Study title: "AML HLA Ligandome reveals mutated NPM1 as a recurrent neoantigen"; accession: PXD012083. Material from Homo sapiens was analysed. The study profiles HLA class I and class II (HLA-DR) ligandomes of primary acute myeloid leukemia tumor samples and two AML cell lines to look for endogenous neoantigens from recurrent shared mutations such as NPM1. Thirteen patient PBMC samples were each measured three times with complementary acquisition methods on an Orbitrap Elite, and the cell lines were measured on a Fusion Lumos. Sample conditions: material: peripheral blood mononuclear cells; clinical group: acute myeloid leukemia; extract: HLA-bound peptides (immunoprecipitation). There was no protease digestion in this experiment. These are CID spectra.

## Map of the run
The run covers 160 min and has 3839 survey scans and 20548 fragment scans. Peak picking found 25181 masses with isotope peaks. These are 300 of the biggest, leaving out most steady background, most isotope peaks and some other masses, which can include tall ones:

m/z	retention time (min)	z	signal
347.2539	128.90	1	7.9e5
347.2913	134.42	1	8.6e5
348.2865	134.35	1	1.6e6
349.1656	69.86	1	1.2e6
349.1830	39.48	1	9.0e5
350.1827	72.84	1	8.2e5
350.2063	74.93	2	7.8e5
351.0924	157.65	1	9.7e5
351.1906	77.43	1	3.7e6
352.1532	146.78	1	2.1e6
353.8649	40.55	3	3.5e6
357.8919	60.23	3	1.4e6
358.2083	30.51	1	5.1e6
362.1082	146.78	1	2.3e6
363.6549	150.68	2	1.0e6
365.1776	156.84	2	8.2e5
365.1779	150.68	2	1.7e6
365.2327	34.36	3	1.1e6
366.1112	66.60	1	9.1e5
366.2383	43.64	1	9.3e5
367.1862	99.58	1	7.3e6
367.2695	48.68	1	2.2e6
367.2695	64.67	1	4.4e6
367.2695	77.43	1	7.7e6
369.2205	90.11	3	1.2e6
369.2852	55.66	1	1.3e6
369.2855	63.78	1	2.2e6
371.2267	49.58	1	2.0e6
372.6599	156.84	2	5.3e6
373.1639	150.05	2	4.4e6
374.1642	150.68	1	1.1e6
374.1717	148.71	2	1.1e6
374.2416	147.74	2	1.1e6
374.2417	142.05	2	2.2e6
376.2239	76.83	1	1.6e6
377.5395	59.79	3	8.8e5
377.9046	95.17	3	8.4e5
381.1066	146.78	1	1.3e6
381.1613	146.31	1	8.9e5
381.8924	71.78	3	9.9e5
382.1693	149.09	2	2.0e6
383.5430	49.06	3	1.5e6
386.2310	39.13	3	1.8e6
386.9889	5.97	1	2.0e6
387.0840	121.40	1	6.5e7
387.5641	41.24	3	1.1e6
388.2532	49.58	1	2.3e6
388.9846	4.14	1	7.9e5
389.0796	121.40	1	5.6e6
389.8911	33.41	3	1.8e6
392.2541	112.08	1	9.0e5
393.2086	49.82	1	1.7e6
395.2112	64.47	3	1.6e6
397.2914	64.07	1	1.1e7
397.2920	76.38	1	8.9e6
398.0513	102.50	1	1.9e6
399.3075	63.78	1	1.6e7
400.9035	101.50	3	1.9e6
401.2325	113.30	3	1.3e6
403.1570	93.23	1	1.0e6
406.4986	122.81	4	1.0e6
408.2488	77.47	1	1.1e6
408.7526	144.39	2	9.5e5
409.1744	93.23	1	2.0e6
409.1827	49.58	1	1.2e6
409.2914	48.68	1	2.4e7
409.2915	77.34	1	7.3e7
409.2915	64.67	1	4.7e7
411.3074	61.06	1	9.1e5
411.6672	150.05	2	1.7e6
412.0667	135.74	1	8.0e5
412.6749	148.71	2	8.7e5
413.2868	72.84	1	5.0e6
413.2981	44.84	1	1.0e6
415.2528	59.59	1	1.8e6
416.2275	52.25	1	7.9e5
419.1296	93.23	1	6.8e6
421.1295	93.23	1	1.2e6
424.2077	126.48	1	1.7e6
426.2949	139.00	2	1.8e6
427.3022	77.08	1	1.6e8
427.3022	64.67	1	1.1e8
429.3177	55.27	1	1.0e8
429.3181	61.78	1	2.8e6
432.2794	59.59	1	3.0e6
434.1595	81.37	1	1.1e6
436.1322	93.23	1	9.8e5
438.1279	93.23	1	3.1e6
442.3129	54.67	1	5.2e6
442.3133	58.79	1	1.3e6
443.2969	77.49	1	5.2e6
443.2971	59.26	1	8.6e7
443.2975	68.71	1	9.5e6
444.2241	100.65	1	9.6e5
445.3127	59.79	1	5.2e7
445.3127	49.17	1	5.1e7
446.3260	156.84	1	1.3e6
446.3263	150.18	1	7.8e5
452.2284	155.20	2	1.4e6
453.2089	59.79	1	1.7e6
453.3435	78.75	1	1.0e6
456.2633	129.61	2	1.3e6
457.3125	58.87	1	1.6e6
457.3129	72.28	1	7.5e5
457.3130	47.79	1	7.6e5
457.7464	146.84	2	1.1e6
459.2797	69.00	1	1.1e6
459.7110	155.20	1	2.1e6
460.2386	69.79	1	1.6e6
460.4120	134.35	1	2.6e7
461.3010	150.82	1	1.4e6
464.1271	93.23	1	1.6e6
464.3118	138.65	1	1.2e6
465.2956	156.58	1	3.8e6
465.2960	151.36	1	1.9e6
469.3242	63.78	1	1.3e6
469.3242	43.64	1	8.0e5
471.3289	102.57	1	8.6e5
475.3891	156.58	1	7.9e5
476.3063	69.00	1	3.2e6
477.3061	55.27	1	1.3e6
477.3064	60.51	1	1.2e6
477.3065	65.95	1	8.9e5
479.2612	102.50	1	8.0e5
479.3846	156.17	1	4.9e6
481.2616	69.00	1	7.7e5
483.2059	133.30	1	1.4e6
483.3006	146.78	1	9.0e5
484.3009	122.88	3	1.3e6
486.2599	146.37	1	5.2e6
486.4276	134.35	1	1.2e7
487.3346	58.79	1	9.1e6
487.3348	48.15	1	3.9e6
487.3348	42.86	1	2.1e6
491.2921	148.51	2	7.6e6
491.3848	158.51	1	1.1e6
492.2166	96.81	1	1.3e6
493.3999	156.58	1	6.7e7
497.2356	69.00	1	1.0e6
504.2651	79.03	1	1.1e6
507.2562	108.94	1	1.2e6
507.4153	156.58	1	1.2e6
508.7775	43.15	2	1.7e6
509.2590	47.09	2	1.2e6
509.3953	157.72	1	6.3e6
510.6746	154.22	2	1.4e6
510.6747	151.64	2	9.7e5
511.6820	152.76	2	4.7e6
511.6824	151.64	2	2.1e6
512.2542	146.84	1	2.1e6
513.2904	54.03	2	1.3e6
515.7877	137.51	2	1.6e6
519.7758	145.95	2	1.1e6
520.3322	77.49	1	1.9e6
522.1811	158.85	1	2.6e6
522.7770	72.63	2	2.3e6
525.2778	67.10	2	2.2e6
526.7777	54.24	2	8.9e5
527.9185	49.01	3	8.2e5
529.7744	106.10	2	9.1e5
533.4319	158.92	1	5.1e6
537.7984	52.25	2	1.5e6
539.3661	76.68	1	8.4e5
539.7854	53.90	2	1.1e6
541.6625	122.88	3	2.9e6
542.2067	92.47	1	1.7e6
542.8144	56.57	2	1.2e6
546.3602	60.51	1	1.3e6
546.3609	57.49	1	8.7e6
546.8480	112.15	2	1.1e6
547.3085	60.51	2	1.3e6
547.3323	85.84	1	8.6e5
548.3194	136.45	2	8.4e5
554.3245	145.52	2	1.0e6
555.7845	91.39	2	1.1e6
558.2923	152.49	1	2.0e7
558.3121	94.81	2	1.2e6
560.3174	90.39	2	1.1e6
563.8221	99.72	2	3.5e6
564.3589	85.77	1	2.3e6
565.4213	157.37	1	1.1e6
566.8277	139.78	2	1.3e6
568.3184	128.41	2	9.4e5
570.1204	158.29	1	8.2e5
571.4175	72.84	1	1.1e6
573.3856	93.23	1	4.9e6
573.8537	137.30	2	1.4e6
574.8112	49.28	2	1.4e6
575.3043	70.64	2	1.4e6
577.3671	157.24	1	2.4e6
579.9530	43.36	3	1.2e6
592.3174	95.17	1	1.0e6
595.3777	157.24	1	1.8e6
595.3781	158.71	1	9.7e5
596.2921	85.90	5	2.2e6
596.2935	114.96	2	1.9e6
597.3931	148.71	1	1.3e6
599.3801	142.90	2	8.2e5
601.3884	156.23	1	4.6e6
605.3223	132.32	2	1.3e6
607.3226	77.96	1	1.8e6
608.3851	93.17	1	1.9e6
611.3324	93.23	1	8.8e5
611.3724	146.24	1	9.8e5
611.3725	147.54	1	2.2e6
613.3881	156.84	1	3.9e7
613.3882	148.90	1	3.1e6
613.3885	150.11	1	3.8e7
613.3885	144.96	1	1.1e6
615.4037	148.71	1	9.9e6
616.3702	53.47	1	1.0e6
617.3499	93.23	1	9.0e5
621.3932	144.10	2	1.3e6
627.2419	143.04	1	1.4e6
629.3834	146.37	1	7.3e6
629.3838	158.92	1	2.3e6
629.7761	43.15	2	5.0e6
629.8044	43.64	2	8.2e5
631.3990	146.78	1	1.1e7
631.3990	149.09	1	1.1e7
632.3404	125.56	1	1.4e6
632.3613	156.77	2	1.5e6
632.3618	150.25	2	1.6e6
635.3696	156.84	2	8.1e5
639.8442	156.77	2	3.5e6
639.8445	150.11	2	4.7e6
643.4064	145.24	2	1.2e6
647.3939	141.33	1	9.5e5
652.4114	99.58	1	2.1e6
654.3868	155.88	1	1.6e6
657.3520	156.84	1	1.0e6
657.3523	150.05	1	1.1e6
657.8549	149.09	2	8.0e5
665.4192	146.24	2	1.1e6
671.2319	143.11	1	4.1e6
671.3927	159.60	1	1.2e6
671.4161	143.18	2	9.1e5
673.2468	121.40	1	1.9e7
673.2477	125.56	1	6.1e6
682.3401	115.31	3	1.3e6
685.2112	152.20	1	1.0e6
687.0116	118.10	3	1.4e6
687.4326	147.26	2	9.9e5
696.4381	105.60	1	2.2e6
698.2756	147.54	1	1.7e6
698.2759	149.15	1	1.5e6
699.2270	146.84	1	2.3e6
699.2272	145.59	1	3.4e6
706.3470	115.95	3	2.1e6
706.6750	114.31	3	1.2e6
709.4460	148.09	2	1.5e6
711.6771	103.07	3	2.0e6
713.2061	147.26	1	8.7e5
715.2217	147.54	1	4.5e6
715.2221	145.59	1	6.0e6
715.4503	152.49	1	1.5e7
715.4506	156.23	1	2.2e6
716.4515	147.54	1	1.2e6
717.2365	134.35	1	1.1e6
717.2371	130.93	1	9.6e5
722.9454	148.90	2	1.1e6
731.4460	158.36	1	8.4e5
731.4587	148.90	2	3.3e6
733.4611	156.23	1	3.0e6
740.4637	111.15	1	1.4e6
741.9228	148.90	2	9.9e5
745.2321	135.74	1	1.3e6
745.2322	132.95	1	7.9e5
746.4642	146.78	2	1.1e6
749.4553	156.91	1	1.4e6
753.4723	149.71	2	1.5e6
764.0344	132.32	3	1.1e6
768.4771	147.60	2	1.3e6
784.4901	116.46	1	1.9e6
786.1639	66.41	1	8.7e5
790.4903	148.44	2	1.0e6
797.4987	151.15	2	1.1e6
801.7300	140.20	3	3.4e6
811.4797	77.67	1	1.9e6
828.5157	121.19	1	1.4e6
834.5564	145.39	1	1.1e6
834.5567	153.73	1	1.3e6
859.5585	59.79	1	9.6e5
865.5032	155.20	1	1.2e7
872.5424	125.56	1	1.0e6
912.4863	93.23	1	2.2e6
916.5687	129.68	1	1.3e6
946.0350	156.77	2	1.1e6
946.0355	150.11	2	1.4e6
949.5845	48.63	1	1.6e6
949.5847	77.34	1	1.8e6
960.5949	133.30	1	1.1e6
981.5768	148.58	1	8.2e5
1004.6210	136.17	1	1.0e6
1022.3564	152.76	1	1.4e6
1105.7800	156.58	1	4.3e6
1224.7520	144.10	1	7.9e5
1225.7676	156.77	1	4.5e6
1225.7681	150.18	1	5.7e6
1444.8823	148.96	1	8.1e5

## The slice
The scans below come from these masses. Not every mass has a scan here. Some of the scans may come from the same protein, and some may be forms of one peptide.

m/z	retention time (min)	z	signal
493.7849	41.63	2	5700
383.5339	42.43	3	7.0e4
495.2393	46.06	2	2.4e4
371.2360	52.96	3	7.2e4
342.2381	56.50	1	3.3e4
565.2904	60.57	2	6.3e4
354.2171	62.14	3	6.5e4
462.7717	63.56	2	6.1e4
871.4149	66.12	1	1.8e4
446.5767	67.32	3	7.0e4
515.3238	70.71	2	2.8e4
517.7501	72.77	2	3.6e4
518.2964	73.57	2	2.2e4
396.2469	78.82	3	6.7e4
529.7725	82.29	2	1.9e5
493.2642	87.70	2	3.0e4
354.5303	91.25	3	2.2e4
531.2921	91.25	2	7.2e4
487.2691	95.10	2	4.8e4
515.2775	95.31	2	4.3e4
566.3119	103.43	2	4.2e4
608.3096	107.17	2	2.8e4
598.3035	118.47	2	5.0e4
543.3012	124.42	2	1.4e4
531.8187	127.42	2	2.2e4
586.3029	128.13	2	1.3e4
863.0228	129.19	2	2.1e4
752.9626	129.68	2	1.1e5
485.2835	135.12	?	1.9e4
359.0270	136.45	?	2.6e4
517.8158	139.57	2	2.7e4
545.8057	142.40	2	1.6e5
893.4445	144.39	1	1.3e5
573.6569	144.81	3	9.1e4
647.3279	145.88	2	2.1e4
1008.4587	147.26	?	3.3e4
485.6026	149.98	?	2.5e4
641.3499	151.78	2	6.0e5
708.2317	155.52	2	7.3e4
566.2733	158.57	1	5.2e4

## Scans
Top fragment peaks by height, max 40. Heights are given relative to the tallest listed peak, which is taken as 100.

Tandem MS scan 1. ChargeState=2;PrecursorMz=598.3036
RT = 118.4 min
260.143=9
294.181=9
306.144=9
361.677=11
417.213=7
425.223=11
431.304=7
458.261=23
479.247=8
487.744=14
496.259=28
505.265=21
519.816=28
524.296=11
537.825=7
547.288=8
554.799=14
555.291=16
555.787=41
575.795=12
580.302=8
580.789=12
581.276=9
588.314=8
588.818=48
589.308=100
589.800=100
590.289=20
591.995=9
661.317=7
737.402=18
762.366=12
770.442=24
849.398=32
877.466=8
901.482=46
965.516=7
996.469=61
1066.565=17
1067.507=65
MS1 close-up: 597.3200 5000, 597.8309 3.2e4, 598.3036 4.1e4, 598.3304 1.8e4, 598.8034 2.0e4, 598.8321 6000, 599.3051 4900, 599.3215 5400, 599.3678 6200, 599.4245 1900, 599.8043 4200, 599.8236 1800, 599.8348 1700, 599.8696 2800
Peak assignments: y4 (661.32), y5 +T (762.37), y6 +S (849.40), y7 +F (996.47), y8 +A (1067.51), b7 (877.47), b8^2 +N (496.26), b4-NH3 (417.21), b8-NH3^2 (487.74), internal AFS (306.14)
Assignment: KAFSTRWNW
Match confidence: 0.99
Other possibilities: n/a
Source protein: Phosphatidylinositol 3-kinase catalytic subunit type 3 (PIK3C3, Q8NEB9)
Another precursor seems to contribute: KTLDQAIMKF, 2+, precursor 597.83. Ions: y2 (294.18), y3 (425.22), b4 (458.26), y6 (737.40), b7 (770.44), b8 (901.48), y8 (965.52), y9 (1066.57)

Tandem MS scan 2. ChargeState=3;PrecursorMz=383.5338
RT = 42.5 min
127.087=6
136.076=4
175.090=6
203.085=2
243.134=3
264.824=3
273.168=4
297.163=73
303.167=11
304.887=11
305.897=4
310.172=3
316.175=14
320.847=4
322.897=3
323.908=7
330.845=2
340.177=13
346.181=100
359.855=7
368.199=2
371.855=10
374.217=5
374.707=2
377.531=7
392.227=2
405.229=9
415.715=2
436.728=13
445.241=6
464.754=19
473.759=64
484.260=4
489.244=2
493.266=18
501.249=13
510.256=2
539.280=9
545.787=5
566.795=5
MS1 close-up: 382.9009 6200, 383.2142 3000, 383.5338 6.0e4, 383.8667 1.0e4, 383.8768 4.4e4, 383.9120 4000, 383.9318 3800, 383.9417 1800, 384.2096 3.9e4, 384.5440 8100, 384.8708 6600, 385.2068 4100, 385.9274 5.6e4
Peak assignments: y6^2 (405.23), y7^2 +H (473.76), y7^3 (316.18), y8^2 +M (539.28), y8^3 (359.86), b2 +AM (203.09), b8^2 (484.26), y7-H2O^2 (464.75), a2 (175.09), p-H2O^3 (377.53), Imm-Y (136.08)
Assignment: AMHTLREKY
Match confidence: 0.99
Other possibilities: n/a
Source protein: Probable JmjC domain-containing histone demethylation protein 2C (JMJD1C, Q15652)

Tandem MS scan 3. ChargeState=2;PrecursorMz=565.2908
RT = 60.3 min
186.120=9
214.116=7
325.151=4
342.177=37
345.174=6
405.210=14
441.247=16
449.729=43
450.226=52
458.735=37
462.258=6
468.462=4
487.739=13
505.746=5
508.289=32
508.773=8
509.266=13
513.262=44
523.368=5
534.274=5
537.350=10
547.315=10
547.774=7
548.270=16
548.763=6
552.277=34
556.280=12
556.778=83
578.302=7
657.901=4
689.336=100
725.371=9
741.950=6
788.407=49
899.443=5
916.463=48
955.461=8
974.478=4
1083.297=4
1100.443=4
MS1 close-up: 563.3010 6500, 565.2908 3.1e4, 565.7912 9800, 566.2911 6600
Peak assignments: y3 +TER (405.21), y4 +F (552.28), y5 +H (689.34), y5^2 (345.17), y6 +V (788.41), y7 +Q (916.46), y7^2 (458.74), b2 +NV (214.12), b3 +Q (342.18), b4 +V (441.25), b5 +H (578.30), b6 +F (725.37), b8 +TE (955.46), y4-H2O (534.27), y7-NH3 (899.44), y7-H2O^2 (449.73), y7-NH3^2 (450.23), b3-NH3 (325.15), a2 (186.12), p-H2O^2 (556.28), p-NH3^2 (556.78)
Assignment: NVQVHFTER
Match confidence: 0.99
Other possibilities: n/a
Source protein: Calcyclin-binding protein (CACYBP, Q9HB71)

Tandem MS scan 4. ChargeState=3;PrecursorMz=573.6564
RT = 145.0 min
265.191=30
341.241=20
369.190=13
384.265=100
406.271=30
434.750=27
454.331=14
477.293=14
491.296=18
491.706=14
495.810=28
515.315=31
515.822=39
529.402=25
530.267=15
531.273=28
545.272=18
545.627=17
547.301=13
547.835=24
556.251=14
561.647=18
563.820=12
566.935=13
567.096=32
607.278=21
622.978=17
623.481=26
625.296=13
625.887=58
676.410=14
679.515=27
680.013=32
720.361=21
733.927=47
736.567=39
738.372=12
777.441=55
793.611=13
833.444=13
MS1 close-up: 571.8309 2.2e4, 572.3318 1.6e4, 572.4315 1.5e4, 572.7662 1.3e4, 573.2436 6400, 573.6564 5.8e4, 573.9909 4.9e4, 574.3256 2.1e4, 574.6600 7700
Peak assignments: y5 (625.30), y6 +L (738.37), b10^2 (434.75), b11^2 +L (491.30), b12^2 +L (547.84), b13^2 +R (625.89), b14^2 +T (676.41), b15^2 +D (733.93), b16^2 +S (777.44), y5-H2O (607.28), y6-H2O (720.36), y7-H2O (833.44)
Assignment: AGRLAGLSAALLRTDSF
Match confidence: 0.90
Other possibilities: n/a
Source protein: Succinate-semialdehyde dehydrogenase, mitochondrial (ALDH5A1, P51649)

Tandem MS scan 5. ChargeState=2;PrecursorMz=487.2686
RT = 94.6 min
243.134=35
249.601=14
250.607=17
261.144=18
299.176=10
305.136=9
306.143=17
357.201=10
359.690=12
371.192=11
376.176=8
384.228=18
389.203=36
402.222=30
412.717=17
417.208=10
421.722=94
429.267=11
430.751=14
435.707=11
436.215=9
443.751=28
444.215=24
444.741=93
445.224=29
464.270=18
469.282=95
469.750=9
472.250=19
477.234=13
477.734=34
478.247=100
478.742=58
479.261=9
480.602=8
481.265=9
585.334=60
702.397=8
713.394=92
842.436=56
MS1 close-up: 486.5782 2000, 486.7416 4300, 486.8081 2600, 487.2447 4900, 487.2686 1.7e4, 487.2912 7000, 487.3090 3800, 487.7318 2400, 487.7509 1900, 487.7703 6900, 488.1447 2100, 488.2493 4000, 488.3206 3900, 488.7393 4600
Peak assignments: y2 +EL (261.14), y3 +Q (389.20), y7^2 (443.75), b4 (472.25), b5 +L (585.33), b6 +Q (713.39), b6^2 (357.20), b7 +E (842.44), b7^2 (421.72), y2-H2O (243.13), y3-H2O (371.19), b7-H2O^2 (412.72)
Assignment: SLRDLQEL
Match confidence: 0.35
Other possibilities: DRVTIQEL 0.30; ISRDLQEL 0.15
Another sequence also explains some of the peaks.

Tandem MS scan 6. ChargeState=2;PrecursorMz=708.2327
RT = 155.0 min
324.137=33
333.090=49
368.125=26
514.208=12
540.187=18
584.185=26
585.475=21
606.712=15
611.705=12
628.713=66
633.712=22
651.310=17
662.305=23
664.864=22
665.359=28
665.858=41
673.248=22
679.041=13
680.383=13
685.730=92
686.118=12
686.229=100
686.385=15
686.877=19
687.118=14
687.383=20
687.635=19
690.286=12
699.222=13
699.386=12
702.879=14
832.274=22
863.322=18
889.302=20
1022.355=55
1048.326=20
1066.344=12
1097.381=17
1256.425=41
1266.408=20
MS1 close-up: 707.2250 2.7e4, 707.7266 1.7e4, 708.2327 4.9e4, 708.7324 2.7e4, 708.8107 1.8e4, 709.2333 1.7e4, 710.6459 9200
Peak assignments: none
Assignment: none found

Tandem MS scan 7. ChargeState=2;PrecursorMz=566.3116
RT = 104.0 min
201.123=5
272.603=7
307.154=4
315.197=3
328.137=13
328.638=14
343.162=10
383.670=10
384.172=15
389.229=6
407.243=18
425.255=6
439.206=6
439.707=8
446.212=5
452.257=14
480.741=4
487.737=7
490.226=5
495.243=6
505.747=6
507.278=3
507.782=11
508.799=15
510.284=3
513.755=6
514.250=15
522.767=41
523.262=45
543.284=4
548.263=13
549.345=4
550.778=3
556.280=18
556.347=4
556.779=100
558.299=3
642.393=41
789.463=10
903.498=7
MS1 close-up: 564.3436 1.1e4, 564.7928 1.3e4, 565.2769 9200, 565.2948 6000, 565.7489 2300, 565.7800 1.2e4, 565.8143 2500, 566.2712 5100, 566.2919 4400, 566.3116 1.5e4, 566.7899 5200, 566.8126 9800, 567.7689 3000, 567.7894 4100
Peak assignments: y5 (642.39), y6 +F (789.46), y7 +N (903.50), y7^2 (452.26), y8^2 +L (508.80), b3 +DLN (343.16), b4 +F (490.23), a2 (201.12)
Assignment: DLNFPEIKR
Match confidence: 0.99
Other possibilities: n/a
Source protein: Nucleolar complex protein 2 homolog (NOC2L, Q9Y3T9)

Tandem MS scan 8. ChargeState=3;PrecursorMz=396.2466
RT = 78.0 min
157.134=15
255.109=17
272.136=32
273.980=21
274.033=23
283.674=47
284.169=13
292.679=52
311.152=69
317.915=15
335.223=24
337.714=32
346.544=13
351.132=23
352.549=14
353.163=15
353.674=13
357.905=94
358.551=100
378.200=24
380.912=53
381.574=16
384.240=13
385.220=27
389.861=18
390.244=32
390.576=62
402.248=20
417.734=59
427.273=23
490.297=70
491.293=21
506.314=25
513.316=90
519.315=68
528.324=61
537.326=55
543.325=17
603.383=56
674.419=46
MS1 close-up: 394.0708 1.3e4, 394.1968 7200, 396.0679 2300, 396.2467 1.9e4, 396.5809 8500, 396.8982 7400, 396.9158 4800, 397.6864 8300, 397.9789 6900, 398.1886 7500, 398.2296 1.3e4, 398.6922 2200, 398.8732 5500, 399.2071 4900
Peak assignments: y4 (490.30), y5 +I (603.38), y6 +A (674.42), y6^2 (337.71), y9^3 +RLK (357.91), b2 +DR (272.14), b3 +L (385.22), b4 +K (513.32), b5^2 +A (292.68), b7^2 +IR (427.27), b9^2 +TT (528.32), b2-NH3 (255.11), b5-H2O^2 (283.67), b5-NH3^2 (284.17), b9-H2O^2 (519.32), p-H2O^3 (390.24), p-NH3^3 (390.58)
Assignment: DRLKAIRTTL
Match confidence: 0.99
Other possibilities: n/a
Source protein: Inositol-trisphosphate 3-kinase B (ITPKB, P27987)

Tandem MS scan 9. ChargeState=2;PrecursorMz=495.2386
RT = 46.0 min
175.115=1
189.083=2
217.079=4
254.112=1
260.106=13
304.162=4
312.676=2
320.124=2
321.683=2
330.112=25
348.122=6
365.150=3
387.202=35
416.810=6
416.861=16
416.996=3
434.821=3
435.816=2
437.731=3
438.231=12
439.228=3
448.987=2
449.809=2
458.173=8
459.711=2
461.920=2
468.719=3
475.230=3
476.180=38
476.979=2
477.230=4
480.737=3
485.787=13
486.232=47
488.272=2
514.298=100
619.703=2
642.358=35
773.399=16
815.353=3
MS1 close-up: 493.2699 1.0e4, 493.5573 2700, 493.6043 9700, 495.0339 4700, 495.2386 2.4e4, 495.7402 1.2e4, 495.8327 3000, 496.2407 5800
Peak assignments: y2 +ER (304.16), y4 +PI (514.30), y5 +Q (642.36), y5^2 (321.68), y6 +M (773.40), y6^2 (387.20), y7^2 +T (437.73), b2 +DT (217.08), b3 +M (348.12), b4 +Q (476.18), b7 +PIE (815.35), y5-H2O^2 (312.68), b3-H2O (330.11), b4-H2O (458.17), a3 (320.12), p-H2O^2 (486.23), internal MQ (260.11)
Assignment: DTMQPIER
Match confidence: 0.99
Other possibilities: n/a
Source protein: Intersectin-2 (ITSN2, Q9NZM3)

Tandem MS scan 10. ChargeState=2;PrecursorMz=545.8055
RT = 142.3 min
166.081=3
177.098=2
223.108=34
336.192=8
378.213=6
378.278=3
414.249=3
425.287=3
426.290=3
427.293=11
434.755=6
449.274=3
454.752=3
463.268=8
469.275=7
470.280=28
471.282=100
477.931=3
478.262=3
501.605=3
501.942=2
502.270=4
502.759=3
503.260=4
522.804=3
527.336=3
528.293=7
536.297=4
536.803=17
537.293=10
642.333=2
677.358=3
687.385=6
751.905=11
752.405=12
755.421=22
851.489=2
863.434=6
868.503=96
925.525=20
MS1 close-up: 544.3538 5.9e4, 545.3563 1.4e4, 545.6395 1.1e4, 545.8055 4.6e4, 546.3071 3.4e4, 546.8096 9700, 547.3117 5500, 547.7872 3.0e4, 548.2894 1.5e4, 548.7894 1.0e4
Peak assignments: y2 +GF (223.11), y3 +I (336.19), y4 +L (449.27), y6 +NN (677.36), y7 +W (863.43), b3 +KVW (414.25), b4 +N (528.29), b5 +N (642.33), b6 +L (755.42), b6^2 (378.21), b7 +I (868.50), b7^2 (434.76), b8 +G (925.53), b8^2 (463.27), b8-NH3^2 (454.75), p-H2O^2 (536.80), p-NH3^2 (537.29)
Assignment: KVWNNLIGF
Match confidence: 0.99
Other possibilities: n/a
Source protein: Synergin gamma (SYNRG, Q9UMZ2)

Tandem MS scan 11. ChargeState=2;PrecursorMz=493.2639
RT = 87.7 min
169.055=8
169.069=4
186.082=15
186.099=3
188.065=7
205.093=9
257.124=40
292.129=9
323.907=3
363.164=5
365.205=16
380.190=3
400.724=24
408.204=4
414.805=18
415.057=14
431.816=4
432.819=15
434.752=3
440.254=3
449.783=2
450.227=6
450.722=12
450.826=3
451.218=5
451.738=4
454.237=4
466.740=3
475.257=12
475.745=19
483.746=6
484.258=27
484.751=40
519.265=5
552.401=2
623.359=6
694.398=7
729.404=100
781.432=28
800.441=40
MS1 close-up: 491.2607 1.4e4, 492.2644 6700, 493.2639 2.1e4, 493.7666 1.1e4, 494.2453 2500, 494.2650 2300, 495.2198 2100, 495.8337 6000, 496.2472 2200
Peak assignments: y2 +SW (292.13), y3 +A (363.16), y4 +R (519.27), y6 +PL (729.40), y6^2 (365.21), y7 +A (800.44), y7^2 (400.72), b3 +GQA (257.12), b6 +PLR (623.36), b7 +A (694.40), b8 +S (781.43), p-H2O^2 (484.26), p-NH3^2 (484.75)
Assignment: GQAPLRASW
Match confidence: 0.99
Other possibilities: n/a
Source protein: ADP-ribosylation factor-like protein 11 (ARL11, Q969Q4)

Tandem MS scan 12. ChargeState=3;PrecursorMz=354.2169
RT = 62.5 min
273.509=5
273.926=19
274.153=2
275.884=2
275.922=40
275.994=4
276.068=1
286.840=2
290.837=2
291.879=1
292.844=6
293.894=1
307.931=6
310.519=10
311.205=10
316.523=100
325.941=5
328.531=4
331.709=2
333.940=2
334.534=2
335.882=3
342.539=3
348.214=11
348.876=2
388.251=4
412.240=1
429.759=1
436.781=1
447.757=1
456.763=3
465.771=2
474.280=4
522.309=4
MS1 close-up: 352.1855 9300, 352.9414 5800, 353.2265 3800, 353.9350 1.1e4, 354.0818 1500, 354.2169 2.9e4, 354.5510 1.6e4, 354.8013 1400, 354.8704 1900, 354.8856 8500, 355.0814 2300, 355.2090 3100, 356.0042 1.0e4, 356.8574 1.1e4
Peak assignments: y5^2 (331.71), y6^2 +L (388.25), y7^3 +R (311.21), b6^2 (429.76), b7-NH3^2 (456.76), p-H2O^3 (348.21)
Assignment: ERLFRRAL
Match confidence: 0.90
Other possibilities: n/a
Source protein: Transmembrane protein C16orf54 (C16orf54, Q6UWD8)

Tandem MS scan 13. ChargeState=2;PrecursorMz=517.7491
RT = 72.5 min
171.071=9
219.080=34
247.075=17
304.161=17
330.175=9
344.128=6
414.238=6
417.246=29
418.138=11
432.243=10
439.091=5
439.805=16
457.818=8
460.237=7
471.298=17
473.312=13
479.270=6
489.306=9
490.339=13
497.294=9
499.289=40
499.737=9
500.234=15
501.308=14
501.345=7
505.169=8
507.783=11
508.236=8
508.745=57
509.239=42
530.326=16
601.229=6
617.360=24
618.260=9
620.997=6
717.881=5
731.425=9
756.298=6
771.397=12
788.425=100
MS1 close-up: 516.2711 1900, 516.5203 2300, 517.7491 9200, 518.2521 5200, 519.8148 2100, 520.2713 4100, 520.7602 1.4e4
Peak assignments: y2 +ER (304.16), y3 +I (417.25), y4 +L (530.33), y5 +S (617.36), y7 +GN (788.43), y8^2 +M (460.24), b2 +DM (247.08), b4 +GN (418.14), b5 +S (505.17), b6 +L (618.26), y7-NH3 (771.40), b6-NH3 (601.23), a2 (219.08), p-H2O^2 (508.75), p-NH3^2 (509.24)
Assignment: DMGNSLIER
Match confidence: 0.99
Other possibilities: n/a
Source protein: Spectrin alpha chain, non-erythrocytic 1 (SPTAN1, Q13813)

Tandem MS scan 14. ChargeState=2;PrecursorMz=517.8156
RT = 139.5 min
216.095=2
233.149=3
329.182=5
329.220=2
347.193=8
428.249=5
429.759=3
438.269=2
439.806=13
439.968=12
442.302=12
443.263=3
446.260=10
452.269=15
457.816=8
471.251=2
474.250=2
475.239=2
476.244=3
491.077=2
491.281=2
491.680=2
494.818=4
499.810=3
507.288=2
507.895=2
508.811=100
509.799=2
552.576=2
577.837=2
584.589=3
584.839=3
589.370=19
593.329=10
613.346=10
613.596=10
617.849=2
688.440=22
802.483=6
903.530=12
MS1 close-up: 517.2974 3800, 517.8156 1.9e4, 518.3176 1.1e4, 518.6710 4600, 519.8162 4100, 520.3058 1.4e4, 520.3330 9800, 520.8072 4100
Peak assignments: y2 +TL (233.15), y3 +N (347.19), y4 +V (446.26), y5 +F (593.33), b3 +KSL (329.22), b4 +L (442.30), b5 +F (589.37), b6 +V (688.44), b7 +N (802.48), b8 +T (903.53), b8^2 (452.27), y3-H2O (329.18), y4-H2O (428.25), b8-H2O^2 (443.26), p-H2O^2 (508.81)
Assignment: KSLLFVNTL
Match confidence: 0.99
Other possibilities: n/a
Source protein: Probable ATP-dependent RNA helicase DDX56 (DDX56, Q9NY93)

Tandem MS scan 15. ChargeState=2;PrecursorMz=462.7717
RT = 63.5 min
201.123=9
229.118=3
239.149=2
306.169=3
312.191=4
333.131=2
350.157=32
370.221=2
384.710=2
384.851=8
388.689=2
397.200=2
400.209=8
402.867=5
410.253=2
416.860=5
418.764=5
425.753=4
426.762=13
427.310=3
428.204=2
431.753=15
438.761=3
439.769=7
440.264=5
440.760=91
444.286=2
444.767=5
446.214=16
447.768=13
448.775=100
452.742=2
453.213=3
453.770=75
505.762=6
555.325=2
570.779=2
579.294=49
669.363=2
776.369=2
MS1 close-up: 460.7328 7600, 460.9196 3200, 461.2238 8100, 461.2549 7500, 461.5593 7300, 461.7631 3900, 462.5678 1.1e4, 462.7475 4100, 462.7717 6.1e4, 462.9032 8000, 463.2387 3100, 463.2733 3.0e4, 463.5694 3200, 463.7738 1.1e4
Peak assignments: y6 (669.36), b3 +RVN (370.22), b5 +GK (555.33), b2-NH3 (239.15), p-H2O^2 (453.77)
Assignment: RVNGKHTL
Match confidence: 0.50
Other possibilities: n/a
Source protein: Endothelin-converting enzyme-like 1 (ECEL1, O95672), if the peptide is right

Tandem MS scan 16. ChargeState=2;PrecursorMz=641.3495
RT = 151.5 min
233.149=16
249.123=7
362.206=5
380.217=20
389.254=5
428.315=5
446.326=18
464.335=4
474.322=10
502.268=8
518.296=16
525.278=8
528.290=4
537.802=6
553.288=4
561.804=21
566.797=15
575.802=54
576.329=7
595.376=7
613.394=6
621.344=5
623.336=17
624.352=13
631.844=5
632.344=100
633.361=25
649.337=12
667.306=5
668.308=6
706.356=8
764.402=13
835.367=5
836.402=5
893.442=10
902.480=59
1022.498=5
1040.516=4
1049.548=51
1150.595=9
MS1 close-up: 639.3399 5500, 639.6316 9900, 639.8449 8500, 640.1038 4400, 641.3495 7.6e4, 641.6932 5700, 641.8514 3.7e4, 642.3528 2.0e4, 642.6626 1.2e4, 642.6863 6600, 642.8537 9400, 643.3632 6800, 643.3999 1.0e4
Peak assignments: y2 +TL (233.15), y3 +F (380.22), y6 +GPV (633.36), y7 +M (764.40), y8 +E (893.44), y9 +F (1040.52), b3 +KIF (389.25), b4 +E (518.30), b5 +M (649.34), b6 +G (706.36), b8 +PV (902.48), b9 +F (1049.55), b9^2 (525.28), b10 +T (1150.60), b10^2 (575.80), y3-H2O (362.21), y9-H2O (1022.50), b10-H2O^2 (566.80), a5 (621.34), p-H2O^2 (632.34), internal FT (249.12)
Assignment: KIFEMGPVFTL
Match confidence: 0.99
Other possibilities: n/a
Source protein: Cytochrome c oxidase subunit 2 (MT-CO2, P00403)

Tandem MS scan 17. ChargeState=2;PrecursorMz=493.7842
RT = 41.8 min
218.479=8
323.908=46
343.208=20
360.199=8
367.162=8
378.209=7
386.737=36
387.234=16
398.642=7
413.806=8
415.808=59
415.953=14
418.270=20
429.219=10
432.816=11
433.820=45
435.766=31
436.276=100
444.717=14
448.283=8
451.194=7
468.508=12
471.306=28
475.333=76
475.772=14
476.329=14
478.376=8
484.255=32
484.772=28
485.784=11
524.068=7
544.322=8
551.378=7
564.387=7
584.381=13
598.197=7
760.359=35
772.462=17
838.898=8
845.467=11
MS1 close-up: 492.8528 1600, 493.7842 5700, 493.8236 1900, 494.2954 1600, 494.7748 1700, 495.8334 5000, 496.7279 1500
Peak assignments: y3 +APR (343.21), y4 +K (471.31), y5 +I (584.38), y7 +ST (772.46), y7^2 (386.74), y8^2 +V (436.28), p-H2O^2 (484.77)
Assignment: DVSTIKAPR
Match confidence: 0.99
Other possibilities: n/a
Source protein: Cyclin-dependent kinase 13 (CDK13, Q14004)

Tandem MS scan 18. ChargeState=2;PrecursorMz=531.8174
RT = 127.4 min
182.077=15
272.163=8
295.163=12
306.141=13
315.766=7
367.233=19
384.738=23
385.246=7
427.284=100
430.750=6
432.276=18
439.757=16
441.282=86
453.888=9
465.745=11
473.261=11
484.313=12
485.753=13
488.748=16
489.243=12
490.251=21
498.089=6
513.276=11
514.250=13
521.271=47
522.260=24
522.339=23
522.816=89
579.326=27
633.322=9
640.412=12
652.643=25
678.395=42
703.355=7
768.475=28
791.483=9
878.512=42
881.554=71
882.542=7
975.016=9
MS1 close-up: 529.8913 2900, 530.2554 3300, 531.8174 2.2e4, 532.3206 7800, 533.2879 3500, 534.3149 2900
Peak assignments: y2 +LY (295.16), y4 +RQ (579.33), y5 +V (678.40), y6 +L (791.48), y7 +S (878.51), y7^2 (439.76), b3 +ALS (272.16), b4 +L (385.25), b5 +V (484.31), b6 +R (640.41), b7 +Q (768.48), b7^2 (384.74), b8 +L (881.55), b8^2 (441.28), y7-H2O^2 (430.75), b4-H2O (367.23), b8-H2O^2 (432.28), p-H2O^2 (522.82)
Assignment: ALSLVRQLY
Match confidence: 0.99
Other possibilities: n/a
Source protein: ATP-dependent RNA helicase A (DHX9, Q08211)

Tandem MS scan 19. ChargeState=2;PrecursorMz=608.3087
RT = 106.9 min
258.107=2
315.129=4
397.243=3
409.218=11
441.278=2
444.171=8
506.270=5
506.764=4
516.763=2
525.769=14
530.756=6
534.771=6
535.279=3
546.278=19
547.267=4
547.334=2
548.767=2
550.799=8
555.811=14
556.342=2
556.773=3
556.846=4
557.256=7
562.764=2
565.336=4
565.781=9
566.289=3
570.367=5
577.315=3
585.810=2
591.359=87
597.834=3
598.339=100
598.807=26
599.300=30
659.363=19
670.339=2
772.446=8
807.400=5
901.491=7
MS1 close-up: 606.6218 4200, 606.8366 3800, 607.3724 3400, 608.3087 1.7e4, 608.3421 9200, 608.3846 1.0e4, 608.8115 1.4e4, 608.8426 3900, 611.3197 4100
Peak assignments: y3 +SRF (409.22), y4 +H (546.28), y5 +L (659.36), y6 +I (772.45), y7 +E (901.49), y9^2 +AQ (550.80), b3 +DAQ (315.13), b4 +E (444.17), b5 +I (557.26), b6 +L (670.34), b7 +H (807.40), b9^2 +SR (525.77), y8-H2O^2 (506.27), y8-NH3^2 (506.76), b9-H2O^2 (516.76), p-H2O^2 (599.30)
Assignment: DAQEILHSRF
Match confidence: 0.99
Other possibilities: n/a
Source protein: Protein transport protein Sec23A (SEC23A, Q15436)

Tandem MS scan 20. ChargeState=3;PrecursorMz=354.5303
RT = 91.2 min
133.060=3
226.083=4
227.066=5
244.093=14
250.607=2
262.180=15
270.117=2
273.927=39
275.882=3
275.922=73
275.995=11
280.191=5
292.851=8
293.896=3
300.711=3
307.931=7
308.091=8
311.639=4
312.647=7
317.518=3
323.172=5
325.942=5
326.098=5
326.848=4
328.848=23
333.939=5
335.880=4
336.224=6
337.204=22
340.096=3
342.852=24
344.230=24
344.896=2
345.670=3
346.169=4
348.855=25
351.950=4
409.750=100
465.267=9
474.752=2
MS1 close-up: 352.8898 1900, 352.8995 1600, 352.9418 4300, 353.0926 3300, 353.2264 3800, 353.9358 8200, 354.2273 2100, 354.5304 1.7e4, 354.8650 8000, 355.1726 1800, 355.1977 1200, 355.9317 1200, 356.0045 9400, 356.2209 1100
Peak assignments: y5^2 (300.71), y6^2 +S (344.23), y7^2 +M (409.75), b2 +DQ (244.09), y8-NH3^2 (465.27), b2-H2O (226.08), b2-NH3 (227.07), p-NH3^3 (348.86)
Assignment: DQMSRLAKL
Match confidence: 0.90
Other possibilities: n/a
Source protein: Phosphatidylinositol 3-kinase catalytic subunit type 3 (PIK3C3, Q8NEB9)

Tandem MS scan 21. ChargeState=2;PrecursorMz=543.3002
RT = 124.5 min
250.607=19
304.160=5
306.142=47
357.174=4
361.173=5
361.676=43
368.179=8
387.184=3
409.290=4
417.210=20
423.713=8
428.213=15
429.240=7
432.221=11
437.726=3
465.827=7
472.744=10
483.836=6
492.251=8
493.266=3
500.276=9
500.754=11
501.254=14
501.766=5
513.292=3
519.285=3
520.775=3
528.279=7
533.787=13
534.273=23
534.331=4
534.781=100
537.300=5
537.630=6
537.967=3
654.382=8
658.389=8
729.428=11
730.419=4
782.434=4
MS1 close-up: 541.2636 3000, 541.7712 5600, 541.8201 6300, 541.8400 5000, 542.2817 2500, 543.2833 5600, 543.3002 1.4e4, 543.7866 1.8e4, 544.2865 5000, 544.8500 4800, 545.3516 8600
Peak assignments: y2 +ER (304.16), y3 +Q (432.22), y5 +IL (658.39), y6 +A (729.43), y7^2 +Q (429.24), b3 +DLQ (357.17), b4 +A (428.21), b6 +IL (654.38), b7 +Q (782.43), y4-NH3 (528.28), p-NH3^2 (534.78)
Assignment: DLQAILQER
Match confidence: 0.99
Other possibilities: n/a
Source protein: ATP-dependent RNA helicase A (DHX9, Q08211)

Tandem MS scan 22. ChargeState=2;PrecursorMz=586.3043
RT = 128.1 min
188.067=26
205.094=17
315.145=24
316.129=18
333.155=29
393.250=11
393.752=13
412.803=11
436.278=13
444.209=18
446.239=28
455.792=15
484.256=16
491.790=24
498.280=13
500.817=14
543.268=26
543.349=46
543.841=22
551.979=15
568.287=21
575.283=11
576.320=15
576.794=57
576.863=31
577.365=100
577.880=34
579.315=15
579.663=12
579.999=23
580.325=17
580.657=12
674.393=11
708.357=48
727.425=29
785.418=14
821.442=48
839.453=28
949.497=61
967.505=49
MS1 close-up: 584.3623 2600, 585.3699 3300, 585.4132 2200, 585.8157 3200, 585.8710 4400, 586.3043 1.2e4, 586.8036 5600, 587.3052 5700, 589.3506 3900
Peak assignments: y1 +W (205.09), y2 +Q (333.16), y3 +I (446.24), y4 +E (575.28), y6 +PI (785.42), b7 (839.45), b8 +Q (967.51), b8^2 (484.26), y2-H2O (315.15), y2-NH3 (316.13), b5-H2O (579.32), b6-H2O (708.36), b7-H2O (821.44), b8-H2O (949.50)
Assignment: EEKPIEIQW
Match confidence: 0.99
Other possibilities: n/a
Source protein: Ribosome biogenesis protein BRX1 homolog (BRIX1, Q8TDN6)

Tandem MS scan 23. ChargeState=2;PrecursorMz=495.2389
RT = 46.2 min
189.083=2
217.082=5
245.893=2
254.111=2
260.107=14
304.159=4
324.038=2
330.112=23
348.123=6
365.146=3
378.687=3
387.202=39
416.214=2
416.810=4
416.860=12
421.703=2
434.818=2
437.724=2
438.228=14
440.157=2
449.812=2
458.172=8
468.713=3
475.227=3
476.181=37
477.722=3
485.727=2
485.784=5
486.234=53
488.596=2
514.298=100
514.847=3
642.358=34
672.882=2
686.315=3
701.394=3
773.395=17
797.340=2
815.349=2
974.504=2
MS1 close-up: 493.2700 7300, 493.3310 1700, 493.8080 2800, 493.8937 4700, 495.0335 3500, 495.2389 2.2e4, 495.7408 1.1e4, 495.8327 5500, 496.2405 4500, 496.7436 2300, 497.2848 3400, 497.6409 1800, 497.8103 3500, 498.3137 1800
Same precursor as scan 9 and at about the same time. The peaks in common include that scan's b4, b7, y2, y4, y5, y6, y6^2 and y7^2.
Peak assignments: y2 +ER (304.16), y4 +PI (514.30), y5 +Q (642.36), y6 +M (773.40), y6^2 (387.20), y7^2 +T (437.72), b2 +DT (217.08), b3 +M (348.12), b4 +Q (476.18), b6 +PI (686.32), b7 +E (815.35), y6-NH3^2 (378.69), b3-H2O (330.11), b4-H2O (458.17), b7-H2O (797.34), p-H2O^2 (486.23), internal MQ (260.11)
Assignment: DTMQPIER
Match confidence: 0.99
Other possibilities: n/a
Source protein: Intersectin-2 (ITSN2, Q9NZM3)

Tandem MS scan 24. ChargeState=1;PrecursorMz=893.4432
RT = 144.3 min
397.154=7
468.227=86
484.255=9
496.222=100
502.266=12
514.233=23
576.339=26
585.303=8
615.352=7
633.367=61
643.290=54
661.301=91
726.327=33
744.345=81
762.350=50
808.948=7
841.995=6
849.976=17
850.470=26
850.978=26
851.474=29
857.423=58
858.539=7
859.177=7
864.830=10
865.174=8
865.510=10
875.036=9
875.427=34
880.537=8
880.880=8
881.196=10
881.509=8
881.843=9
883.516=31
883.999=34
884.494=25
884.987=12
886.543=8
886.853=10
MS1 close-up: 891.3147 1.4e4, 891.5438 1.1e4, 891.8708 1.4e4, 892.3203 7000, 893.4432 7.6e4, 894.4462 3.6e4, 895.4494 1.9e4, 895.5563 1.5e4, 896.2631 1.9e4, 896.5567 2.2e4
Compared with scan 16, the neutral mass is about 388.25 Da lighter. The peaks in common include scan 16's y6. Shifted by that mass: scan 16's b8 to 514.23 (b5 here), b9 to 661.30 (b6 here), b10 to 762.35 (b7 here).
Peak assignments: y5 (576.34), y6 +G (633.37), b5 (514.23), b6 +F (661.30), b7 +T (762.35), y6-H2O (615.35), b4-H2O (397.15), b5-H2O (496.22), b6-H2O (643.29), b7-H2O (744.35), p-H2O (875.43)
Assignment: EMGPVFTL
Match confidence: 0.99
Other possibilities: n/a
Source protein: Cytochrome c oxidase subunit 2 (MT-CO2, P00403)

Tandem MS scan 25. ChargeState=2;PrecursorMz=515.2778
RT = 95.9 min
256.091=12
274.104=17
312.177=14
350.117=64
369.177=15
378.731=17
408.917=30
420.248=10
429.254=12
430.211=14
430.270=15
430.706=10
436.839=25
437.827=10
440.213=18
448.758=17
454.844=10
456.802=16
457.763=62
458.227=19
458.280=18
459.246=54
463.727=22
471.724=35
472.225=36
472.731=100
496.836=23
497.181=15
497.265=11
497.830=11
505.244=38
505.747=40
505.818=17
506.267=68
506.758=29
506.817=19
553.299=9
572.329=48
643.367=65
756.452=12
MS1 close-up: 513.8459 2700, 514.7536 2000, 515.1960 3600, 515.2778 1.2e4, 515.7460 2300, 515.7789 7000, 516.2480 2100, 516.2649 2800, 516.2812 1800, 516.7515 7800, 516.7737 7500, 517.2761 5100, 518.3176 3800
Peak assignments: y2 +HR (312.18), y3 +F (459.25), y4 +I (572.33), y5 +A (643.37), y6 +L (756.45), y6^2 (378.73), y7^2 +T (429.25), y8^2 +G (457.76), b3 +DGT (274.10), b5 +LA (458.23), y7-H2O^2 (420.25), y8-H2O^2 (448.76), b3-H2O (256.09), b4-H2O (369.18), b5-H2O (440.21), b6-H2O (553.30), p-H2O^2 (506.27), p-NH3^2 (506.76)
Assignment: DGTLAIFHR
Match confidence: 0.99
Other possibilities: n/a
Source protein: C-Jun-amino-terminal kinase-interacting protein 4 (SPAG9, O60271) (or a close relative)

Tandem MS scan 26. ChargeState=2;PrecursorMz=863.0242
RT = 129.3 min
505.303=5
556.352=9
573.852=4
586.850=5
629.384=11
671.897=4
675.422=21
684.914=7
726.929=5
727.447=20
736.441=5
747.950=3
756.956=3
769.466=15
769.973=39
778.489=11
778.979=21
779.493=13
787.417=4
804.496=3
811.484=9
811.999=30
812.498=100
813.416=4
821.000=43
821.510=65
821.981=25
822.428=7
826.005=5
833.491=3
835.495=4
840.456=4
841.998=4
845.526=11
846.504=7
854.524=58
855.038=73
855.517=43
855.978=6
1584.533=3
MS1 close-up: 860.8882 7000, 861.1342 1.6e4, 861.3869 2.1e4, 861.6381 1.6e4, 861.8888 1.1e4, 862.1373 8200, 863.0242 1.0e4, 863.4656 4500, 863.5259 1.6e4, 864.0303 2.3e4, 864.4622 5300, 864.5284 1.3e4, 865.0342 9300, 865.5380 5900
Peak assignments: none
Assignment: unknown

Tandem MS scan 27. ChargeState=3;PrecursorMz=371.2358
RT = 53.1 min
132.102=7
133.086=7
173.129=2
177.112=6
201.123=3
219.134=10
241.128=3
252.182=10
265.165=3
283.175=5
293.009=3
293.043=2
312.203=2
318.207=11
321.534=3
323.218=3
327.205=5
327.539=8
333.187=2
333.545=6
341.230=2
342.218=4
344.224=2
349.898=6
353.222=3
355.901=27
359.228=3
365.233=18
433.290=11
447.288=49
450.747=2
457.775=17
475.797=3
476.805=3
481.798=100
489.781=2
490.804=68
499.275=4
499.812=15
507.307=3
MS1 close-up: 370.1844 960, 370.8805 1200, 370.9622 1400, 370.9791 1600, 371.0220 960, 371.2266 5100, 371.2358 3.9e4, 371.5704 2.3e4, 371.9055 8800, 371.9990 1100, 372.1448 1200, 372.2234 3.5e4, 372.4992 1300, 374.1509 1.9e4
Peak assignments: y1 +L (132.10), y2 +S (219.13), y8^2 (499.81), b5^2 (342.22), b7^2 +PI (447.29), b8^2 +S (490.80), y2-H2O (201.12), b2-H2O (252.18), b8-H2O^2 (481.80), p-H2O^3 (365.23)
Assignment: IRKERPISL
Match confidence: 0.99
Other possibilities: n/a
Source protein: C-Jun-amino-terminal kinase-interacting protein 4 (SPAG9, O60271)

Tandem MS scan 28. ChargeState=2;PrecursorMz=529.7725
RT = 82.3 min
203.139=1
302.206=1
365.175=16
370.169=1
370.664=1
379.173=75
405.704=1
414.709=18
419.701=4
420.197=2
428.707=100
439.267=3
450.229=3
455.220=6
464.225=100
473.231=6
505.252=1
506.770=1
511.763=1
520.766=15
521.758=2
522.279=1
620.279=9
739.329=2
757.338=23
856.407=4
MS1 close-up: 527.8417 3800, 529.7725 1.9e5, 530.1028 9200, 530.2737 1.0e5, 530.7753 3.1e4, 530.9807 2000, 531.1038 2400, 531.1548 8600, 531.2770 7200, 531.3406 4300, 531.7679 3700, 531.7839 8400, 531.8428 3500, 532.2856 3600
Peak assignments: y2 +AL (203.14), y3 +V (302.21), y4 +H (439.27), b4 (505.25), b5 +D (620.28), b6 +H (757.34), b6^2 (379.17), b7 +V (856.41), b7^2 (428.71), b8^2 +A (464.23), b6-H2O (739.33), b6-H2O^2 (370.17), b7-H2O^2 (419.70), b7-NH3^2 (420.20), b8-H2O^2 (455.22), p-H2O^2 (520.77)
Assignment: NRFSDHVAL
Match confidence: 0.99
Other possibilities: n/a
Source protein: ATP-dependent RNA helicase A (DHX9, Q08211)

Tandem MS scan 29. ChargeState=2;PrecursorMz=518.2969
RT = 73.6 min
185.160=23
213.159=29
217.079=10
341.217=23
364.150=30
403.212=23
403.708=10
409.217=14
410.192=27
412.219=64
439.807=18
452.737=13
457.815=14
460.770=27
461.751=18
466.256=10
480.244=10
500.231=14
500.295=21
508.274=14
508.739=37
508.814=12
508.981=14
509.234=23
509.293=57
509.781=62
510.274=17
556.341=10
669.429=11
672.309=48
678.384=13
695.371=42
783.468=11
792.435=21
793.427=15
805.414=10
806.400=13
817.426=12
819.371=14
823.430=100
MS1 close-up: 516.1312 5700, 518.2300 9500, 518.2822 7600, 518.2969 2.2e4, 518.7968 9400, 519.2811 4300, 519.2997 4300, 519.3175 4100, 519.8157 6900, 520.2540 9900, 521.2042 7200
Peak assignments: y4 (480.24), y6 +SK (695.37), y7 +Q (823.43), y7^2 (412.22), y8^2 +V (461.75), b2 +IV (213.16), b3 +Q (341.22), b5 +SK (556.34), b6 +I (669.43), b7 +N (783.47), y7-H2O (805.41), y7-NH3 (806.40), y7-H2O^2 (403.21), y7-NH3^2 (403.71), p-H2O^2 (509.29), p-NH3^2 (509.78)
Assignment: IVQSKINSF
Match confidence: 0.99
Other possibilities: n/a
Source protein: Cytoskeleton-associated protein 2 (CKAP2, Q8WWK9)

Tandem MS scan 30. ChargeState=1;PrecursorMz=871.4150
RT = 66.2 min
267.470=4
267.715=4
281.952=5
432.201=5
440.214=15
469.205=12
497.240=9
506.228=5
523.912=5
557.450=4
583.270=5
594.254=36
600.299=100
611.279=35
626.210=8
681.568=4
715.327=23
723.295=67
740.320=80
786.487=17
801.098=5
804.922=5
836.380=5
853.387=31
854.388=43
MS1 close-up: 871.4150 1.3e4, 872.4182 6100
Peak assignments: y6 (600.30), y7 +D (715.33), b5 (440.21), b6 +G (497.24), b7 +N (611.28), b8 +E (740.32), y6-NH3 (583.27), b7-NH3 (594.25), b8-NH3 (723.30), p-NH3 (854.39), internal PAGNE (469.21)
Assignment: VGDPAGNEL
Match confidence: 0.99
Other possibilities: n/a
Source protein: tRNA-dihydrouridine(47) synthase [NAD(P)(+)]-like (DUS3L, Q96G46)

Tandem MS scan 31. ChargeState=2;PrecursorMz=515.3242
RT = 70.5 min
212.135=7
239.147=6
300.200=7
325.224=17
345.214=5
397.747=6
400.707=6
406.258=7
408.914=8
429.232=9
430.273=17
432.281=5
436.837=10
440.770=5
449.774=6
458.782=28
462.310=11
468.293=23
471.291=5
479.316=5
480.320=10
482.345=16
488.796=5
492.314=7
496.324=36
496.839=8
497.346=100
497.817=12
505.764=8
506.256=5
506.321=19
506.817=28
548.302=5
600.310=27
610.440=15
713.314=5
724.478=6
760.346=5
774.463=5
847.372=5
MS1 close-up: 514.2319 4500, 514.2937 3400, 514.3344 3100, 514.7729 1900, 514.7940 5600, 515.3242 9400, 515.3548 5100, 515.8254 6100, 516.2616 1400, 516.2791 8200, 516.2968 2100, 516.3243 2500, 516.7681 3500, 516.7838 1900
Peak assignments: y5 (548.30), y7 +LL (774.46), b4 (482.35), b5 +K (610.44), b6 +N (724.48), b7^2 +S (406.26), b8^2 +S (449.77), b2-NH3 (239.15), b7-NH3^2 (397.75), b8-H2O^2 (440.77), p-H2O^2 (506.32), p-NH3^2 (506.82)
Assignment: VRLLKNSSL
Match confidence: 0.99
Other possibilities: n/a
Source protein: Ubiquitin carboxyl-terminal hydrolase 40 (USP40, Q9NVE5)

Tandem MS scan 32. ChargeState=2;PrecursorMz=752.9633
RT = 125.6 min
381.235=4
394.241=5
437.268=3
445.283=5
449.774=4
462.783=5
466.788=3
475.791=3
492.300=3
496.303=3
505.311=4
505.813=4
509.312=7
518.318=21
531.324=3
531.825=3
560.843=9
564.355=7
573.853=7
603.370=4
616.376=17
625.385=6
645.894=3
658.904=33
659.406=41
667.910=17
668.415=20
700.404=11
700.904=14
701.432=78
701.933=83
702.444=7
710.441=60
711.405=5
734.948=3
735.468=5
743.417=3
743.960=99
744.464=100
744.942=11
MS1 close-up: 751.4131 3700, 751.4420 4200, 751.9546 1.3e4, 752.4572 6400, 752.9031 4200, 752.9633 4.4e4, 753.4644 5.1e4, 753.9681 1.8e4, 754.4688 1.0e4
Peak assignments: none
Assignment: unassigned

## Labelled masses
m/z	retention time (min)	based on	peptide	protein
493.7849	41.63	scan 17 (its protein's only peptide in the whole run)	DVSTIKAPR	CDK13 (rests on one peptide)
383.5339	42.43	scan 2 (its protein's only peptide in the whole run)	AMHTLREKY	JMJD1C (rests on one peptide)
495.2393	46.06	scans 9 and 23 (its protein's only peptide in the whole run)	DTMQPIER	ITSN2 (rests on one peptide)
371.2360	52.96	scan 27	IRKERPISL	SPAG9
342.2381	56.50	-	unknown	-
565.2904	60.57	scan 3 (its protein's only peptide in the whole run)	NVQVHFTER	CACYBP (rests on one peptide)
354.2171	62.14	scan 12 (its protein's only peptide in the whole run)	ERLFRRAL	C16orf54 (rests on one peptide)
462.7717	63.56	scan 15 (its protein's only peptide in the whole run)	RVNGKHTL (uncertain)	ECEL1, if the peptide is right (rests on one peptide)
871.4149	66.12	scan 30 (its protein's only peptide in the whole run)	VGDPAGNEL	DUS3L (rests on one peptide)
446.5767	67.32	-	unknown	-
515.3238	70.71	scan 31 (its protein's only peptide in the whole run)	VRLLKNSSL	USP40 (rests on one peptide)
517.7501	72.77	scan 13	DMGNSLIER	SPTAN1
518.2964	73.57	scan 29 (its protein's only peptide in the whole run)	IVQSKINSF	CKAP2 (rests on one peptide)
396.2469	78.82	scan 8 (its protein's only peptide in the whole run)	DRLKAIRTTL	ITPKB (rests on one peptide)
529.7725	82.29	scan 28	NRFSDHVAL	DHX9
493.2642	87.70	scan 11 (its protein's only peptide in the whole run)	GQAPLRASW	ARL11 (rests on one peptide)
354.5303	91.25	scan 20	DQMSRLAKL	PIK3C3
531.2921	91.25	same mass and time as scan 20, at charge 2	DQMSRLAKL	PIK3C3
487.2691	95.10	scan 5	SLRDLQEL (only a guess)	-
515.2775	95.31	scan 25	DGTLAIFHR	SPAG9 (or a close relative)
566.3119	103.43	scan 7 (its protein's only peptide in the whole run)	DLNFPEIKR	NOC2L (rests on one peptide)
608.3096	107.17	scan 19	DAQEILHSRF	SEC23A
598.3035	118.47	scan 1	KAFSTRWNW	PIK3C3
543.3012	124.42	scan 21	DLQAILQER	DHX9
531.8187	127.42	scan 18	ALSLVRQLY	DHX9
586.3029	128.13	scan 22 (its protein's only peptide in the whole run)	EEKPIEIQW	BRIX1 (rests on one peptide)
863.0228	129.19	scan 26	unknown	-
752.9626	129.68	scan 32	unknown	-
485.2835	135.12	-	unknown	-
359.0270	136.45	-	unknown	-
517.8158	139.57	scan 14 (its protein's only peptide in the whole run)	KSLLFVNTL	DDX56 (rests on one peptide)
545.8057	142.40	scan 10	KVWNNLIGF	SYNRG
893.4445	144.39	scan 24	EMGPVFTL	MT-CO2
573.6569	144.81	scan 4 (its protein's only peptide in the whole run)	AGRLAGLSAALLRTDSF	ALDH5A1 (rests on one peptide)
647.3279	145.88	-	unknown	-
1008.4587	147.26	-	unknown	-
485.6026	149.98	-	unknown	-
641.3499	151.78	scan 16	KIFEMGPVFTL	MT-CO2
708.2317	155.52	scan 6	unknown	-
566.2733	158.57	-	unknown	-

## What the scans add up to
- Scans 1 and 20: 2 peptides of Phosphatidylinositol 3-kinase catalytic subunit type 3 (PIK3C3, Q8NEB9). These scans cover residues 79-87 and 170-178 of its 887 residues.
- Scans 16 and 24: 2 peptides of Cytochrome c oxidase subunit 2 (MT-CO2, P00403). These scans cover residues 217-227 of its 227 residues.
- Scans 18, 21 and 28: 3 peptides of ATP-dependent RNA helicase A (DHX9, Q08211). These scans cover residues 243-251, 377-385 and 910-918 of its 1270 residues.
- Scans 25 and 27: 2 peptides of C-Jun-amino-terminal kinase-interacting protein 4 (SPAG9, O60271). These scans cover residues 196-204 and 1019-1027 of its 1321 residues. 1 of the peptides could also come from a close relative.